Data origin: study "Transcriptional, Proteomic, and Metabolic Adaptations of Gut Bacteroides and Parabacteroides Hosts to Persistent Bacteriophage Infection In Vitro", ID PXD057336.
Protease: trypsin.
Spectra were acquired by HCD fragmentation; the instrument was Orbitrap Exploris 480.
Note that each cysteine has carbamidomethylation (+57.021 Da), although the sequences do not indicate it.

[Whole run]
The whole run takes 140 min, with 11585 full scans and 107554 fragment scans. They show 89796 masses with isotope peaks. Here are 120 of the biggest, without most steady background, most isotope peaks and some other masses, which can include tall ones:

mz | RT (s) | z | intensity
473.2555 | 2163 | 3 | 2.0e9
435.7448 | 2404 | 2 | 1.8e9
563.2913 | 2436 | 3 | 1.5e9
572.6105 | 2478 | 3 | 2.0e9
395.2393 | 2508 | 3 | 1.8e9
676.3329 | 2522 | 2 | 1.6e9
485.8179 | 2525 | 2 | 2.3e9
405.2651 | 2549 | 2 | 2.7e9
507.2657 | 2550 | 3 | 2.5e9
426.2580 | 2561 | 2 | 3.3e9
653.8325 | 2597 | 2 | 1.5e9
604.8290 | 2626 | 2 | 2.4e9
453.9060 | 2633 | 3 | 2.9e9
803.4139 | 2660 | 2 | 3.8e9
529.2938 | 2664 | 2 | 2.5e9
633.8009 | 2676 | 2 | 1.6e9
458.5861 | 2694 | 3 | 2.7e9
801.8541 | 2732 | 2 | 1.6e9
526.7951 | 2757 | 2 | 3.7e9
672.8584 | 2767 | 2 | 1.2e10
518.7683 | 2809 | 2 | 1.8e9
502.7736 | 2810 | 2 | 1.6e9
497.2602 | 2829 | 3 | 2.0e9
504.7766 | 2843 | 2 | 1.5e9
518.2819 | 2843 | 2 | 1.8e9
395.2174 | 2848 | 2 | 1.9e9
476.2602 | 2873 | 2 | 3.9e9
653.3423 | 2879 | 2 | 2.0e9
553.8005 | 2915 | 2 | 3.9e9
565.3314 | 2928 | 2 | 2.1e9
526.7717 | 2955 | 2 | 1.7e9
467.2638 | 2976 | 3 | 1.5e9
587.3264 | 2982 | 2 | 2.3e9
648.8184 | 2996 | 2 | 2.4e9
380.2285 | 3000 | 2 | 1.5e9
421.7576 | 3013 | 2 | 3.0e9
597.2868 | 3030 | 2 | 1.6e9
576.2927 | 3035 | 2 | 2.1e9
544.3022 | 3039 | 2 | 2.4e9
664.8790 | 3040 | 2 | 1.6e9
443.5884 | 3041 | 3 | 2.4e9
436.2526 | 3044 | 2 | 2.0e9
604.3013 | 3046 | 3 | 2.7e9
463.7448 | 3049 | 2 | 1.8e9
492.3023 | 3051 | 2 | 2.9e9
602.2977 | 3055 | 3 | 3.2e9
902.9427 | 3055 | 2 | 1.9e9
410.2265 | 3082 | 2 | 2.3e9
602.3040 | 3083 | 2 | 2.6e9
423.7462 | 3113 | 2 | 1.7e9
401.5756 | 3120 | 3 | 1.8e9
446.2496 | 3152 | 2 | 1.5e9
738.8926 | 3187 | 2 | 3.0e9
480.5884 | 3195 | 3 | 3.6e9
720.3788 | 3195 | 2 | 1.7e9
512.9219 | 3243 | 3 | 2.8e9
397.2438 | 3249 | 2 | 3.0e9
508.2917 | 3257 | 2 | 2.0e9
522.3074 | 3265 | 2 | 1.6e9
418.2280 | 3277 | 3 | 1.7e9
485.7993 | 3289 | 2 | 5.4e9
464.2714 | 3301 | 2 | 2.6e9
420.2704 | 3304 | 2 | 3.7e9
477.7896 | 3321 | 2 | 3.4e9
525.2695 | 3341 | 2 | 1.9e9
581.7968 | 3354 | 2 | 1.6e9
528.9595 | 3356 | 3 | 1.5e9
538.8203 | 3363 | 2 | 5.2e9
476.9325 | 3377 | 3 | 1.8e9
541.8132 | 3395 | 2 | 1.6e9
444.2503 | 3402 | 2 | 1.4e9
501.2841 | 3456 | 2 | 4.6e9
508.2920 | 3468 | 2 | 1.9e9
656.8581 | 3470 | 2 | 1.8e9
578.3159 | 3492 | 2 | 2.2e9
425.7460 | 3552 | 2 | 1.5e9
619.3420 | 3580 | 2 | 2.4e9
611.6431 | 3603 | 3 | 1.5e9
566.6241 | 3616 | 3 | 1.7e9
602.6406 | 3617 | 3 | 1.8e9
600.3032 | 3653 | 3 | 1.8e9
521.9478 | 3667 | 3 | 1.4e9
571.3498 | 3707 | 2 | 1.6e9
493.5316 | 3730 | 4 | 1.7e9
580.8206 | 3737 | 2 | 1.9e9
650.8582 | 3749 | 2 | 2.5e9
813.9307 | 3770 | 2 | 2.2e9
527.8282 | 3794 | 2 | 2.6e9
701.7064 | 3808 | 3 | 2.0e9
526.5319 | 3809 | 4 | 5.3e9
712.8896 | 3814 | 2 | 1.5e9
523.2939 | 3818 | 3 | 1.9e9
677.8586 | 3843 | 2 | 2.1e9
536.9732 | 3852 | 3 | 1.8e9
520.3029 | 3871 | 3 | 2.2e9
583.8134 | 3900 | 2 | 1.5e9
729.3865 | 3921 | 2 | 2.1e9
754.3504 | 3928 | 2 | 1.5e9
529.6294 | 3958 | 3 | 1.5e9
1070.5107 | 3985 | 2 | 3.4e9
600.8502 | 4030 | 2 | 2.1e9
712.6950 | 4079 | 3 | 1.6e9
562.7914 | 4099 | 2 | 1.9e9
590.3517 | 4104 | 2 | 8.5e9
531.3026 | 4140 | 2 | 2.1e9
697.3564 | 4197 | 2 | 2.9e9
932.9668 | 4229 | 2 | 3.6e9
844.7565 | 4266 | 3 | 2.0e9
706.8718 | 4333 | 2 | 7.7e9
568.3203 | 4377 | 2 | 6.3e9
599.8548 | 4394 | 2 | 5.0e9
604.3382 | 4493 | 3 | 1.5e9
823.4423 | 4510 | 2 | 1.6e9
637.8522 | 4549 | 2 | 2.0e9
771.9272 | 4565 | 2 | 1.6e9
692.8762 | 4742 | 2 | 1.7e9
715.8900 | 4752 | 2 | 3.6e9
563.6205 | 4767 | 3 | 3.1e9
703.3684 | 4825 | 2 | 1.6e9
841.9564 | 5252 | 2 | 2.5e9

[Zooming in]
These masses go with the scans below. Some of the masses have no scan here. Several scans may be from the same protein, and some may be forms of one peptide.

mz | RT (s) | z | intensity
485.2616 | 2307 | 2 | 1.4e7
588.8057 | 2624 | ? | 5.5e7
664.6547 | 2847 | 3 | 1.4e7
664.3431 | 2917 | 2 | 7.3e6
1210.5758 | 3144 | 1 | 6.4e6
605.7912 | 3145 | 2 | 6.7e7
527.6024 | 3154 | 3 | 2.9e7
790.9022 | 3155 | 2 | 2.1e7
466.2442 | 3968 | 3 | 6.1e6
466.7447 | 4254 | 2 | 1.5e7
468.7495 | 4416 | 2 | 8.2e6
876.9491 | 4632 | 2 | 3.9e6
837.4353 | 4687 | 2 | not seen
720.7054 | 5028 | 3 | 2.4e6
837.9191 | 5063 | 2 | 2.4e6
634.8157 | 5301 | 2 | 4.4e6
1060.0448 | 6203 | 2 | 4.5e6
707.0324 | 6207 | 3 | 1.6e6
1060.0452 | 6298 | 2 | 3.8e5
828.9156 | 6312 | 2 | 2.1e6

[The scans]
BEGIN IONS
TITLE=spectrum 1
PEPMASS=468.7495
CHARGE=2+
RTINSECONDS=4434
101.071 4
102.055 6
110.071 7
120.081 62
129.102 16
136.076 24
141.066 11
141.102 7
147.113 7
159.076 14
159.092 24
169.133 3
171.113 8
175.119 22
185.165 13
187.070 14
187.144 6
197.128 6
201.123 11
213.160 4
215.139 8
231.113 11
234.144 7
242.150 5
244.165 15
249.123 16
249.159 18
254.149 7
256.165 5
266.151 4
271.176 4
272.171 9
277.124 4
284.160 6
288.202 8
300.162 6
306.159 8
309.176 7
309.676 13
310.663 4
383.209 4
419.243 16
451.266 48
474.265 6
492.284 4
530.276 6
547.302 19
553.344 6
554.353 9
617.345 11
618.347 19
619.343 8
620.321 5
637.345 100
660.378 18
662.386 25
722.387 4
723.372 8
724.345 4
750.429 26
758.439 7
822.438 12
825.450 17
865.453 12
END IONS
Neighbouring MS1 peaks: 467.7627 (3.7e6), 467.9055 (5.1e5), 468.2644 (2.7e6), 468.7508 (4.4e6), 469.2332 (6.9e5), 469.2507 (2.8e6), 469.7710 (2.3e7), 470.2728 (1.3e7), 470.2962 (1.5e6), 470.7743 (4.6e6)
Assignment: ADIWYLR, confident, 99%
Source protein: Phosphoribosylaminoimidazolecarboxamide formyltransferase (DW712_23950, A0A414KX44, Bacteroides intestinalis)
Peak labels: y1 +R 175.119, y2 +L 288.202, y3 +Y 451.266, y4 +W 637.345, y5 +I 750.429, y6 +D 865.453, b2 +AD 187.070, y2-NH3 271.176, y4-NH3 620.321, y4-NH3^2+ 310.663, a2 159.076, imm Y 136.076, imm W 159.092

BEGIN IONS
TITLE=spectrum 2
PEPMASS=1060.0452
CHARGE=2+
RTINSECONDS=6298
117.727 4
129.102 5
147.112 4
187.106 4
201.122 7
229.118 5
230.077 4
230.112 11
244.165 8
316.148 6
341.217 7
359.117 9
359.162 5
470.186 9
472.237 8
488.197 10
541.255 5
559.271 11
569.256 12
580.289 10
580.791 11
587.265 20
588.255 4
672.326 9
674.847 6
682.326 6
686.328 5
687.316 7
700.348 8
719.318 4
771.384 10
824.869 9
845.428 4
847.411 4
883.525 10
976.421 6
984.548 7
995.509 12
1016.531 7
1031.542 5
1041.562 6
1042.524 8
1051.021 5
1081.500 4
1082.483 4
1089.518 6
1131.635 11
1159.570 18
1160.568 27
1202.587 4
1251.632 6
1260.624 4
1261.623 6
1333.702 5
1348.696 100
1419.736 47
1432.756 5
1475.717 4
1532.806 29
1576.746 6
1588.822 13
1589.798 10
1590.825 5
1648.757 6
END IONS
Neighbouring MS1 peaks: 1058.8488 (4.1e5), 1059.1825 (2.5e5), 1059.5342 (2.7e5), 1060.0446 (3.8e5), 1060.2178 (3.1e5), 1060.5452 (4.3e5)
Assignment: EVSDGVIAPGYTDEALEILK, confident, 99%
Source protein: Phosphoribosylaminoimidazolecarboxamide formyltransferase (DW712_23950, A0A414KX44, Bacteroides intestinalis)
Peak labels: y1 +K 147.112, y9 1031.542, y11 +GY 1251.632, y12 +P 1348.696, y12^2+ 674.847, y13 +A 1419.736, y14 +I 1532.806, y19^2+ 995.509, b2 +EV 229.118, b3 +S 316.148, b5 +DG 488.197, b6 +V 587.265, b7 +I 700.348, b8 +A 771.384, y1-H2O 129.102, b5-H2O 470.186, b6-H2O 569.256, b7-H2O 682.326, a2 201.122, a6 559.271, p-H2O^2+ 1051.021, int(VS) 187.106, int(GVIA) 341.217

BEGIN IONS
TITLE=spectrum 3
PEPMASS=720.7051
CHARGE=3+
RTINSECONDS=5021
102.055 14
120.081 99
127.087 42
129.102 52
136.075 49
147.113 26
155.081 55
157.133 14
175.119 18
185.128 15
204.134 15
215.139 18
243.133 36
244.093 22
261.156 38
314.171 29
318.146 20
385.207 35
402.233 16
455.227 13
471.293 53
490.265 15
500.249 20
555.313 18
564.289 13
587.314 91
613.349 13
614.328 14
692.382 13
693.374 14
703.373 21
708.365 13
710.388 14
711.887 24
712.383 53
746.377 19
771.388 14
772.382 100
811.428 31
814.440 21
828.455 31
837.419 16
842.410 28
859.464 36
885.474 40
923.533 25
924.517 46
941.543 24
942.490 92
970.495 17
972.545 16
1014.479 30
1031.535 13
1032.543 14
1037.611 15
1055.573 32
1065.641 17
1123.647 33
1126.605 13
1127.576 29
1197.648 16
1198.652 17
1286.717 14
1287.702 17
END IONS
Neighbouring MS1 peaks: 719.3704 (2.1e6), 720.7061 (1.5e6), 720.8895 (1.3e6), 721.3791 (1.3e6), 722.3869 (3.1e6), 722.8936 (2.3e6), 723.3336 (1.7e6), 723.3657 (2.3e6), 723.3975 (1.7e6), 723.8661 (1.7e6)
Assignment: NEIKLN[+0.9840]GDELFANIPTQNK with an M+1 precursor, fairly confident, 90%
Source protein: Phosphoribosylaminoimidazolecarboxamide formyltransferase (DW712_23950, A0A414KX44, Bacteroides intestinalis)
Peak labels: y1 +K 147.113, y2 +N 261.156, y4 +TQ 490.265, y5 +P 587.314, y7 +NI 814.440, y8 +A 885.474, y9 +F 1032.543, b2 +NE 244.093, b9 1014.479, b10 +L 1127.576, b10^2+ 564.289, y1-H2O 129.102, y14-H2O^2+ 772.382, imm E 102.055, imm F 120.081

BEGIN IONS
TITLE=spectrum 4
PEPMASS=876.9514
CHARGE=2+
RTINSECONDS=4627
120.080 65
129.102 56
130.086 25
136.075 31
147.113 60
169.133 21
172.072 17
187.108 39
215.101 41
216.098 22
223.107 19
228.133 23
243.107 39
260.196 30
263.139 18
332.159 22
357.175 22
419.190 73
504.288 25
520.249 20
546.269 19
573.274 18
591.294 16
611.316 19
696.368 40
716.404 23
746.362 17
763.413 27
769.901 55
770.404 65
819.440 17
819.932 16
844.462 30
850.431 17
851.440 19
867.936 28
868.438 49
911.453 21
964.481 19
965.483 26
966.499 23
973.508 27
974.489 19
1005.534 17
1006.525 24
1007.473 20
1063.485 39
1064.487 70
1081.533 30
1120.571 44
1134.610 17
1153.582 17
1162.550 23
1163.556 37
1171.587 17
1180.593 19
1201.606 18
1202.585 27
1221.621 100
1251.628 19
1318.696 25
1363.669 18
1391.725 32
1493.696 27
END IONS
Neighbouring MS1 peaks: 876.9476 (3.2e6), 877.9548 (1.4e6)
Assignment: DVFGITFEQGRNEIK, confident, 99%
Source protein: Phosphoribosylaminoimidazolecarboxamide formyltransferase (DW712_23950, A0A414KX44, Bacteroides intestinalis)
Peak labels: y1 +K 147.113, y2 +I 260.196, y6 716.404, y7 +Q 844.462, y8 +E 973.508, y9 +F 1120.571, y10 +T 1221.621, y10^2+ 611.316, y12 +GI 1391.725, y12^2+ 696.368, y13^2+ +F 769.901, y14^2+ +V 819.440, b2 +DV 215.101, b4 +FG 419.190, b13 1493.696, y1-H2O 129.102, y1-NH3 130.086, a2 187.108, p-H2O^2+ 867.936, p-NH3^2+ 868.438, int(NEI) 357.175, imm F 120.080, y13^2+ 13C 770.404

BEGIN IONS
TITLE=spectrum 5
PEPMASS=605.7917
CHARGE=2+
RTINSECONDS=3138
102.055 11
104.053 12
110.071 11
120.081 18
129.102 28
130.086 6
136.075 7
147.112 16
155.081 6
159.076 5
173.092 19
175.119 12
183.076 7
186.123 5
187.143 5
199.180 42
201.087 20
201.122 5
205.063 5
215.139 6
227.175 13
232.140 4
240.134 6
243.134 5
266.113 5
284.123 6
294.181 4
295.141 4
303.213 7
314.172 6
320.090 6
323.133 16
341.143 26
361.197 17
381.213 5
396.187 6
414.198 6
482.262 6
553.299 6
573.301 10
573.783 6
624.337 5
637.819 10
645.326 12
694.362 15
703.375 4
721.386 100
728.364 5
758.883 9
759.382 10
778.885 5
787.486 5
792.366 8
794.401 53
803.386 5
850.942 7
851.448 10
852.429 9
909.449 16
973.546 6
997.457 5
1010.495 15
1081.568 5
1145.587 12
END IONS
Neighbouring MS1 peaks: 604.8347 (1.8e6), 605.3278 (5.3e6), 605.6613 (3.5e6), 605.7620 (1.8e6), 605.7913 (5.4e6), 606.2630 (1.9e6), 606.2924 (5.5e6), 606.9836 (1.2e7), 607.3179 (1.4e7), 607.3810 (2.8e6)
Assignment: EATGMPAATSFK, confident, 99%
Source protein: Phosphoribosylaminoimidazolecarboxamide formyltransferase (DW712_23950, A0A414KX44, Bacteroides intestinalis)
Peak labels: y1 +K 147.112, y2 +F 294.181, y3 +S 381.213, y4 +T 482.262, y5 +A 553.299, y6 +A 624.337, y7 +P 721.386, y7^2+ 361.197, y8 +M 852.429, y9 +G 909.449, y10 +T 1010.495, b2 +EA 201.087, y1-H2O 129.102, y1-NH3 130.086, y7-H2O 703.375, b2-H2O 183.076, b3-H2O 284.123, b4-H2O 341.143, a1 102.055, a2 173.092, int(TG) 159.076, int(PAA) 240.134, imm M 104.053, imm F 120.081

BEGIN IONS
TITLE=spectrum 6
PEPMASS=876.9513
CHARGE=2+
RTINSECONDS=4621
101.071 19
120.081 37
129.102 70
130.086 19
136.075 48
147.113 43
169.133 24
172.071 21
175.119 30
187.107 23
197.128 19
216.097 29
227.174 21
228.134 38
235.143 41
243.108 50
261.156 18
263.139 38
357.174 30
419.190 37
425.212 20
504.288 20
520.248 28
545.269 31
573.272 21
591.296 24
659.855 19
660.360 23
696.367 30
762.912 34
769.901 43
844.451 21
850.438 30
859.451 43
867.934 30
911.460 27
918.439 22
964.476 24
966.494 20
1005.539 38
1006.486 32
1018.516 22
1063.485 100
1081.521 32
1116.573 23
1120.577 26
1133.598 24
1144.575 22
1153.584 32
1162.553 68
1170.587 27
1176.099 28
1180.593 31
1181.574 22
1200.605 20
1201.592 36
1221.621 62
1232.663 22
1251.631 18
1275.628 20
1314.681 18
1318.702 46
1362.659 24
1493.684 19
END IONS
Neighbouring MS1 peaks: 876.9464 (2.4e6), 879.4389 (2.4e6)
The same precursor as scan 4 and at about the same time. Recurring here: scan 4's b4, b13, y1, y9, y10, y12^2+ and y13^2+.
Assignment: DVFGITFEQGRNEIK, confident, 99%
Source protein: Phosphoribosylaminoimidazolecarboxamide formyltransferase (DW712_23950, A0A414KX44, Bacteroides intestinalis)
Peak labels: y1 +K 147.113, y9 1120.577, y10 +T 1221.621, y12^2+ +GI 696.367, y13^2+ +F 769.901, b4 419.190, b13 1493.684, y1-H2O 129.102, y1-NH3 130.086, a2 187.107, p-H2O^2+ 867.934, imm Q 101.071, imm F 120.081

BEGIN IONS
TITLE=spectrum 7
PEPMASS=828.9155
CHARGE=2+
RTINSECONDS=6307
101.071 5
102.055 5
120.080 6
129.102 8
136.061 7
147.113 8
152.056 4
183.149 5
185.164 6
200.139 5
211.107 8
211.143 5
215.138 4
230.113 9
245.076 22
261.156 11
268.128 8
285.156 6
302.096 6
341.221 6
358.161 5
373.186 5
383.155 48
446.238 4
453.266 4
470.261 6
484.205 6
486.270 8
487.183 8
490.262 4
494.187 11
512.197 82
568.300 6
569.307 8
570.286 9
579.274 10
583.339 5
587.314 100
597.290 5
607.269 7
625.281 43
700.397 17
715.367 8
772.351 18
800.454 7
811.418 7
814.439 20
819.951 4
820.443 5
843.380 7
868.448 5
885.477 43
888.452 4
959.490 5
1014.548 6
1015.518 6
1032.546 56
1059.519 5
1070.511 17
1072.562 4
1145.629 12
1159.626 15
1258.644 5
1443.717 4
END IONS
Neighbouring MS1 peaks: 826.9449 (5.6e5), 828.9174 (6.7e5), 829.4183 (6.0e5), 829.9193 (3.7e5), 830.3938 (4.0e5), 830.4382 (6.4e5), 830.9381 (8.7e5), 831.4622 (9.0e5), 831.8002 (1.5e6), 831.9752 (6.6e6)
Assignment: LN[-17.0265]GDELFANIPTQNK, leaning, 70%
Source protein: Phosphoribosylaminoimidazolecarboxamide formyltransferase (DW712_23950, A0A414KX44, Bacteroides intestinalis), if the peptide is right
Peak labels: y1 +K 147.113, y2 +N 261.156, y4 +TQ 490.262, y5 +P 587.314, y6 +I 700.397, y7 +N 814.439, y8 +A 885.477, y9 +F 1032.546, y10 +L 1145.629, b2 +LN[-17.0265] 211.107, b3 +G 268.128, b4 +D 383.155, b5 +E 512.197, b6 +L 625.281, b7 +F 772.351, b8 +A 843.380, b10 +NI 1070.511, y1-H2O 129.102, y5-H2O 569.307, y5-NH3 570.286, y8-NH3 868.448, y9-NH3 1015.518, b5-H2O 494.187, b6-H2O 607.269, a5 484.205, a6 597.290, int(IP-CO) 183.149, int(IP) 211.143, int(TQ) 230.113, int(DE) 245.076, int(GDE) 302.096, int(DEL) 358.161, int(LFAN) 446.238, imm Q 101.071, imm E 102.055, imm F 120.080

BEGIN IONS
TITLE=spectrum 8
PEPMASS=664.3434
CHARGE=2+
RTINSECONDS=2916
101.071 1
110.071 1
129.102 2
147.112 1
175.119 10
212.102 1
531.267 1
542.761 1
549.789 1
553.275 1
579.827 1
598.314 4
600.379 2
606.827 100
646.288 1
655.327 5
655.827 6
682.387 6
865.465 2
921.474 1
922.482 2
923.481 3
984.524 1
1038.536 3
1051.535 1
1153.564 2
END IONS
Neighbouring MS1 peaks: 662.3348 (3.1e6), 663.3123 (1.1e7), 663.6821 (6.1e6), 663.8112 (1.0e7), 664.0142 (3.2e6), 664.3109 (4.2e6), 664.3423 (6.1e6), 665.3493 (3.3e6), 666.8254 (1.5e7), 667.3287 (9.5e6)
Assignment: DPNYRPAPIER, leaning, 65%
Source protein: Phosphoribosylaminoimidazolecarboxamide formyltransferase (DW712_23950, A0A414KX44, Bacteroides intestinalis), if the peptide is right
Peak labels: y1 +R 175.119, y6 682.387, y10^2+ 606.827, b5 646.288, b10 1153.564, y8-NH3 984.524, y9-NH3^2+ 549.789, y10-NH3^2+ 598.314, p-NH3^2+ 655.827, int(PN) 212.102, int(PNYR) 531.267

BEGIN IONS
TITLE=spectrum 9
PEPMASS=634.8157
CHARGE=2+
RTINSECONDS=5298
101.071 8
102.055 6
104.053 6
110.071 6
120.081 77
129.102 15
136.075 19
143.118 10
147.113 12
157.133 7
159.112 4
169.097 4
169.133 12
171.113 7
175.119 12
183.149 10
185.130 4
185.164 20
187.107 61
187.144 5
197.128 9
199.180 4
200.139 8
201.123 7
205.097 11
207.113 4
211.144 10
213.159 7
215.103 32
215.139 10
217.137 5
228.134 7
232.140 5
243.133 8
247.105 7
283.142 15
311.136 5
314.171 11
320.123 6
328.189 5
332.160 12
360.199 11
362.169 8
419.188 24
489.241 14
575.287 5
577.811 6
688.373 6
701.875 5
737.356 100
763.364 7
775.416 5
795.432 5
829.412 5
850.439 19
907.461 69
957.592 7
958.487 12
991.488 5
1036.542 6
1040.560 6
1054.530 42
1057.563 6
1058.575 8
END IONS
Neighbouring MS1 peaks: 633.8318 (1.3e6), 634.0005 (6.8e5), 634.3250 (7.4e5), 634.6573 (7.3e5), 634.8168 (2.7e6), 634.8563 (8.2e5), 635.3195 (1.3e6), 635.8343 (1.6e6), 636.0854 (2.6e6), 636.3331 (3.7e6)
Relative to scan 4, this peptide measures about 484.27 Da lighter. The peaks in common include that scan's b2 and b4. Moved by the same mass: that scan's y6 to 232.140 (y2 here), y7 to 360.199 (y3 here), y8 to 489.241 (y4 here), y10 to 737.356 (y6 here), y12 to 907.461 (y8 here).
Assignment: DVFGITFEQGR, confident, 99%
Source protein: Phosphoribosylaminoimidazolecarboxamide formyltransferase (DW712_23950, A0A414KX44, Bacteroides intestinalis)
Peak labels: y1 +R 175.119, y2 +G 232.140, y3 +Q 360.199, y4 +E 489.241, y6 +TF 737.356, y7 +I 850.439, y8 +G 907.461, y9 +F 1054.530, b2 +DV 215.103, b3 +F 362.169, b4 +G 419.188, a2 187.107, int(GI-CO) 143.118, int(GI) 171.113, int(IT-CO) 187.144, int(IT-H2O) 197.128, int(FG) 205.097, int(IT) 215.139, imm Q 101.071, imm E 102.055, imm F 120.081

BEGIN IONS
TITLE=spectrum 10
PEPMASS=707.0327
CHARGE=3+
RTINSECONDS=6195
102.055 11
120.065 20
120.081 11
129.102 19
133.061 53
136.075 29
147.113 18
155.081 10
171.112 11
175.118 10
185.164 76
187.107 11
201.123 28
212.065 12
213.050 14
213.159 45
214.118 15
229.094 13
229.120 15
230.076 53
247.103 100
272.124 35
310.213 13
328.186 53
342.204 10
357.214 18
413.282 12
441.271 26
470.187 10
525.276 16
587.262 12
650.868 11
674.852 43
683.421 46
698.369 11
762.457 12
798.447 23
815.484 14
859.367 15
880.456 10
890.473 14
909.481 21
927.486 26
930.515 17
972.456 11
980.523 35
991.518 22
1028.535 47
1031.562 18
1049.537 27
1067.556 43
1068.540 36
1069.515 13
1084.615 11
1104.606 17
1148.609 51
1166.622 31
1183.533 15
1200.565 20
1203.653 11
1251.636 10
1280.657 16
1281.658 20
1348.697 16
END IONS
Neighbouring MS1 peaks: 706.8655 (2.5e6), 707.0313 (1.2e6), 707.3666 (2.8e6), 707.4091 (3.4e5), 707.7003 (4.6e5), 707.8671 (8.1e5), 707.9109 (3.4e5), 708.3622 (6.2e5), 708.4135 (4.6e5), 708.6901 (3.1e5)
Same neutral mass as scan 2, in a different charge state, but 2 min earlier. The peaks in common include that scan's b2, b6, y1, y9, y11, y12 and y12^2+.
Assignment: EVSDGVIAPGYTDEALEILK, fairly confident, 90%
Source protein: Phosphoribosylaminoimidazolecarboxamide formyltransferase (DW712_23950, A0A414KX44, Bacteroides intestinalis)
Peak labels: y1 +K 147.113, y7 815.484, y8 +D 930.515, y9 +T 1031.562, y11 +GY 1251.636, y12 +P 1348.697, y12^2+ 674.852, b2 +EV 229.120, b6 587.262, y1-H2O 129.102, b5-H2O 470.187, a1 102.055, a2 201.123, imm Y 136.075
Looks chimeric with: VLDLIAHM[+15.9949]ASVNN, charge 2, m/z 706.86; its peaks: y1 133.061, b2 213.159, y2 247.103, b3 328.186, b4 441.271, y8 859.367, b8 909.481, y9 972.456, b9 980.523, b10 1067.556, b11 1166.622, y11 1200.565, b12 1280.657

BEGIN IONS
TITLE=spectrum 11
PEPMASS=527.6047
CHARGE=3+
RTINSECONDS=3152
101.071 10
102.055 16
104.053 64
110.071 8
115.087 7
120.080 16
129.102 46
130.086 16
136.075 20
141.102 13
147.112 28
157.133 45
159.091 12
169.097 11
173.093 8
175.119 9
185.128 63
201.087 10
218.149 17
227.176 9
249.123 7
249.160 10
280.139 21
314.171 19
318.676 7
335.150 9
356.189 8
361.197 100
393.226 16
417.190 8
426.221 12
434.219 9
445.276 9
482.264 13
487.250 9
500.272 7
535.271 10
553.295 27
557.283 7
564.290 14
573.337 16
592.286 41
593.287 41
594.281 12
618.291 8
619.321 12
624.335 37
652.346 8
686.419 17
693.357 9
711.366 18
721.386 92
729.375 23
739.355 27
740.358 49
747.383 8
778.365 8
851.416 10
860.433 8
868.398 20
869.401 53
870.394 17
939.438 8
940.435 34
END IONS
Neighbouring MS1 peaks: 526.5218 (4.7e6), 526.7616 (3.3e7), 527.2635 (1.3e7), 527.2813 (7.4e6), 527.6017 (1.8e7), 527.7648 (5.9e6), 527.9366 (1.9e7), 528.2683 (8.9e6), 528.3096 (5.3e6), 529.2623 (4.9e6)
Compared with scan 5, the neutral mass is about 370.22 Da heavier. Shared peaks include that scan's y1, y4, y5, y6, y7 and y7^2+.
Assignment: ELKEATGMPAATSFK, confident, 99%
Source protein: Phosphoribosylaminoimidazolecarboxamide formyltransferase (DW712_23950, A0A414KX44, Bacteroides intestinalis)
Peak labels: y1 +K 147.112, y4 +TSF 482.264, y5 +A 553.295, y6 +A 624.335, y7 +P 721.386, y7^2+ 361.197, b4 500.272, b7 +ATG 729.375, y1-H2O 129.102, y1-NH3 130.086, b7-H2O 711.366, b7-H2O^2+ 356.189, b9-NH3 940.435, b12-NH3^2+ 592.286, a1 102.055, int(PA-CO) 141.102, int(PA) 169.097, int(AT) 173.093, int(EA) 201.087, imm M 104.053, imm F 120.080
Looks chimeric with: IAEFGTVCR, charge 2, m/z 526.76; its peaks: y1 175.119, b2 185.128, b3 314.171, y2 335.150, y3 434.219, y6 739.355, y7 868.398, y8 939.438

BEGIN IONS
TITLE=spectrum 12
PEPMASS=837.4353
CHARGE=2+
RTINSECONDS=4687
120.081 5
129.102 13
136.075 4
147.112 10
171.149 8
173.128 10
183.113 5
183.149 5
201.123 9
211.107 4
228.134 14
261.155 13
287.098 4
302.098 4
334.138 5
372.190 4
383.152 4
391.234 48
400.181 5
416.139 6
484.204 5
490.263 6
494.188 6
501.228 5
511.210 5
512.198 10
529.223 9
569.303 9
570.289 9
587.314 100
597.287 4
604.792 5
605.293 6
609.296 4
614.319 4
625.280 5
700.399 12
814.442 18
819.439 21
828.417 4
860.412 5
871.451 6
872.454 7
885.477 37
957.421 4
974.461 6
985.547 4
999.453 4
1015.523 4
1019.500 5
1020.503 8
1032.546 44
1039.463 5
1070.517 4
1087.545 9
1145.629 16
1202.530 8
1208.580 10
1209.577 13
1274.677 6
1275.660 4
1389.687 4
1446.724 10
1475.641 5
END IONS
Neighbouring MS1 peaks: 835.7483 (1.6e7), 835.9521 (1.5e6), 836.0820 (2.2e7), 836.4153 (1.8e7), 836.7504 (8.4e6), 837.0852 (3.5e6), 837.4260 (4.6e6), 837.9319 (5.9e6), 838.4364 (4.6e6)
Assignment: LNGDELFANIPTQNK, fairly confident, 90%
Source protein: Phosphoribosylaminoimidazolecarboxamide formyltransferase (DW712_23950, A0A414KX44, Bacteroides intestinalis)
Peak labels: y1 +K 147.112, y2 +N 261.155, y4 +TQ 490.263, y5 +P 587.314, y6 +I 700.399, y7 +N 814.442, y8 +A 885.477, y9 +F 1032.546, y10 +L 1145.629, y11 +E 1274.677, y12 +D 1389.687, y13 +G 1446.724, b2 +LN 228.134, b4 +GD 400.181, b5 +E 529.223, b8 +LFA 860.412, b9 +N 974.461, b10 +I 1087.545, y1-H2O 129.102, y3-NH3 372.190, y5-H2O 569.303, y5-NH3 570.289, y9-NH3 1015.523, b2-NH3 211.107, b4-NH3 383.152, b5-H2O 511.210, b5-NH3 512.198, b6-NH3 625.280, b9-NH3 957.421, b10-NH3 1070.517, a5 501.228, p-H2O^2+ 828.417, int(NGD) 287.098, int(GDE) 302.098, int(NGDE) 416.139, imm F 120.081

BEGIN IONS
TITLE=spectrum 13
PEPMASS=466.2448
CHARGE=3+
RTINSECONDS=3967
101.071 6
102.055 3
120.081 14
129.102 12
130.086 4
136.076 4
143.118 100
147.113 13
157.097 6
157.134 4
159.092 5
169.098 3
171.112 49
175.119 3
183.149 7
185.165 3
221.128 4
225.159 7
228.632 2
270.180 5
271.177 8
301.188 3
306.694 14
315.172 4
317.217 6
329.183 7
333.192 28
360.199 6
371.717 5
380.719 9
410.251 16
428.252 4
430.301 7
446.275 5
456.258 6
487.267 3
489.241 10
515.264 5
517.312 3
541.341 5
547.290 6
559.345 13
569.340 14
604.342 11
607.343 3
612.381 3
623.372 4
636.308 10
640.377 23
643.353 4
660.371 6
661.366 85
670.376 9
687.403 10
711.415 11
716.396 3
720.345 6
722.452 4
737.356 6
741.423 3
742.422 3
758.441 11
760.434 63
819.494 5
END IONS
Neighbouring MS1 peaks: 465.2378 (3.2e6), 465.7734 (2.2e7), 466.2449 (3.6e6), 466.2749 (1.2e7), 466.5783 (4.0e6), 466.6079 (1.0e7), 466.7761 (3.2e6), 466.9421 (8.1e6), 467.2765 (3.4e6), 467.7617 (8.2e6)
Compared with scan 9, this peptide measures about 128.10 Da heavier. Recurring here: scan 9's y1, y3, y4 and y6. Shifted by that mass: that scan's b4 to 547.290 (b5 here).
Assignment: KDVFGITFEQGR, fairly confident, 90%
Source protein: Phosphoribosylaminoimidazolecarboxamide formyltransferase (DW712_23950, A0A414KX44, Bacteroides intestinalis)
Peak labels: y1 +R 175.119, y3 +QG 360.199, y4 +E 489.241, y5 +F 636.308, y6 +T 737.356, b5 547.290, b6 +I 660.371, imm Q 101.071, imm E 102.055, imm F 120.081
Looks chimeric with: AIRDLAAQELGLK, charge 3, m/z 466.61; its peaks: y1 147.113, y3 317.217, y4 430.301, b4 456.258, y5 559.345, b5 569.340, b6 640.377, y6 687.403, b7 711.415, y7 758.441

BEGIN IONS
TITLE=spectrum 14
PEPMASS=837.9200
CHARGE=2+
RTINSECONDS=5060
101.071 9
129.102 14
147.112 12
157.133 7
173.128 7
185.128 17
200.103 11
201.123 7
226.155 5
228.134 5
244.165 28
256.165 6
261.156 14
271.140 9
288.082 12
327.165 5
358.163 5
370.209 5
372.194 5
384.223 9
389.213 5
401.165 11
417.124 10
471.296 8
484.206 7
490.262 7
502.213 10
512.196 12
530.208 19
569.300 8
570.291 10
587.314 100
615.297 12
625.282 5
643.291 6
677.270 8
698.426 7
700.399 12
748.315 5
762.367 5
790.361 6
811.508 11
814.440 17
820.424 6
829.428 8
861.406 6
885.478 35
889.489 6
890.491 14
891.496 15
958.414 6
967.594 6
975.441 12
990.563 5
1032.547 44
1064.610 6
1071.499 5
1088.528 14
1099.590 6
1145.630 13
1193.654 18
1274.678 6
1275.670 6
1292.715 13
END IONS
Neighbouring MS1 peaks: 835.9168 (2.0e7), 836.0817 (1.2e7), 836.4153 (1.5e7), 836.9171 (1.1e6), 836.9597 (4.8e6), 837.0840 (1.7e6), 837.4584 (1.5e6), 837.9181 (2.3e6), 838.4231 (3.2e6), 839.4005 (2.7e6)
Relative to scan 12, this peptide measures about 0.97 Da heavier. The peaks in common include scan 12's y4, y5, y6, y7, y8, y9, y10 and y11. Shifted by that mass: scan 12's b9 to 975.441, b10 to 1088.528.
Assignment: LN[+0.9840]GDELFANIPTQNK, leaning, 80%
Source protein: Phosphoribosylaminoimidazolecarboxamide formyltransferase (DW712_23950, A0A414KX44, Bacteroides intestinalis), if the peptide is right
Peak labels: y1 +K 147.112, y2 +N 261.156, y3 +Q 389.213, y4 +T 490.262, y5 +P 587.314, y6 +I 700.399, y7 +N 814.440, y8 +A 885.478, y9 +F 1032.547, y10 +L 1145.630, y11 +E 1274.678, b4 401.165, b5 +E 530.208, b6 +L 643.291, b7 +F 790.361, b8 +A 861.406, b9 +N 975.441, b10 +I 1088.528, y1-H2O 129.102, y5-H2O 569.300, y5-NH3 570.291, b5-H2O 512.196, b6-H2O 625.282, b9-NH3 958.414, b10-NH3 1071.499, a2 201.123, a5 502.213, a6 615.297, a7 762.367, int(NI) 228.134, int(N[+0.9840]GD) 288.082, int(PTQ) 327.165, int(DEL) 358.163, int(N[+0.9840]GDE) 417.124, imm Q 101.071, y11 13C 1275.670

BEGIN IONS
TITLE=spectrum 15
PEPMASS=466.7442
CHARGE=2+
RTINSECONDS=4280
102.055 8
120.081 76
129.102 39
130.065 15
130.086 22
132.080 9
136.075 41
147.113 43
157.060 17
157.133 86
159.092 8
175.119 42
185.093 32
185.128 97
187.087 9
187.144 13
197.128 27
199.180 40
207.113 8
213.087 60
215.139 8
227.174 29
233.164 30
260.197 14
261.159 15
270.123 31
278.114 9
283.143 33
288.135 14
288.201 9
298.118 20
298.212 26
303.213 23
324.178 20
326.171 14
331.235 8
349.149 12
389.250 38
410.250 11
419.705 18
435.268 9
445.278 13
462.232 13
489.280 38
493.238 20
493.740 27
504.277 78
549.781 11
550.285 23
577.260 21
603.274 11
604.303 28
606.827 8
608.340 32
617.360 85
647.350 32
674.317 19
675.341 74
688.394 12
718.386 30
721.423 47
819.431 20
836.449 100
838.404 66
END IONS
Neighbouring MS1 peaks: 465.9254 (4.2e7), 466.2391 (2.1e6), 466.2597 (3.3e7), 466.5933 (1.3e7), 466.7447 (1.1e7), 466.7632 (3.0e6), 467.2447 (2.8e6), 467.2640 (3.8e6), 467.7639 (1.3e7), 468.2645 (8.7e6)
Assignment: EWLDTLR, confident, 98%
Source protein: Phosphoribosylaminoimidazolecarboxamide formyltransferase (DW712_23950, A0A414KX44, Bacteroides intestinalis)
Peak labels: y1 +R 175.119, y2 +L 288.201, y3 +T 389.250, y4 +D 504.277, y5 +L 617.360, b2-H2O 298.118, a1 102.055, a2 288.135, imm W 159.092
Looks chimeric with: IALLFYADGEKR, charge 3, m/z 465.93; its peaks: b2 185.128, b3 298.212, y2 303.213, y4 489.280, y5 604.303, y6 675.341, b6 721.423, y7 838.404

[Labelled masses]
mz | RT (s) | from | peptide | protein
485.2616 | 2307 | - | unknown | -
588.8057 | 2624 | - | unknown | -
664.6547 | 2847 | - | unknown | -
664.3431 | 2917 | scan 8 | DPNYRPAPIER (uncertain) | Phosphoribosylaminoimidazolecarboxamide formyltransferase (A0A414KX44), if the peptide is right
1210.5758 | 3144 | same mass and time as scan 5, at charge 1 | EATGMPAATSFK | Phosphoribosylaminoimidazolecarboxamide formyltransferase (A0A414KX44)
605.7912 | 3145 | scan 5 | EATGMPAATSFK | Phosphoribosylaminoimidazolecarboxamide formyltransferase (A0A414KX44)
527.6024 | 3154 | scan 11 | ELKEATGMPAATSFK | Phosphoribosylaminoimidazolecarboxamide formyltransferase (A0A414KX44)
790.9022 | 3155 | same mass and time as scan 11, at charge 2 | ELKEATGMPAATSFK | Phosphoribosylaminoimidazolecarboxamide formyltransferase (A0A414KX44)
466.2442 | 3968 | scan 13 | KDVFGITFEQGR | Phosphoribosylaminoimidazolecarboxamide formyltransferase (A0A414KX44)
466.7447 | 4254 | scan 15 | EWLDTLR | Phosphoribosylaminoimidazolecarboxamide formyltransferase (A0A414KX44)
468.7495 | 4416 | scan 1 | ADIWYLR | Phosphoribosylaminoimidazolecarboxamide formyltransferase (A0A414KX44)
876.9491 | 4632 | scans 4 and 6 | DVFGITFEQGRNEIK | Phosphoribosylaminoimidazolecarboxamide formyltransferase (A0A414KX44)
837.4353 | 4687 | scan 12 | LNGDELFANIPTQNK | Phosphoribosylaminoimidazolecarboxamide formyltransferase (A0A414KX44)
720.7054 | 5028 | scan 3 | NEIKLN[+0.9840]GDELFANIPTQNK with an M+1 precursor | Phosphoribosylaminoimidazolecarboxamide formyltransferase (A0A414KX44)
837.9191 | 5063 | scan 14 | LN[+0.9840]GDELFANIPTQNK (uncertain) | Phosphoribosylaminoimidazolecarboxamide formyltransferase (A0A414KX44), if the peptide is right
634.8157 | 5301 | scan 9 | DVFGITFEQGR | Phosphoribosylaminoimidazolecarboxamide formyltransferase (A0A414KX44)
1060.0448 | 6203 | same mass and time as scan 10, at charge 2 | EVSDGVIAPGYTDEALEILK | Phosphoribosylaminoimidazolecarboxamide formyltransferase (A0A414KX44)
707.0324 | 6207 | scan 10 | EVSDGVIAPGYTDEALEILK | Phosphoribosylaminoimidazolecarboxamide formyltransferase (A0A414KX44)
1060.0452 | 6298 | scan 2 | EVSDGVIAPGYTDEALEILK | Phosphoribosylaminoimidazolecarboxamide formyltransferase (A0A414KX44)
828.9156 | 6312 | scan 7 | LN[-17.0265]GDELFANIPTQNK (uncertain) | Phosphoribosylaminoimidazolecarboxamide formyltransferase (A0A414KX44), if the peptide is right

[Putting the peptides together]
- Scans 1, 2, 3, 4, 5, 6, 9, 10, 11, 12, 13 and 15: 10 peptides of Phosphoribosylaminoimidazolecarboxamide formyltransferase (DW712_23950, A0A414KX44, Bacteroides intestinalis). These scans cover residues 53-67, 135-154, 178-208, 262-268 and 326-332 of its 392 residues. Scans 7, 8 and 14 may belong here too.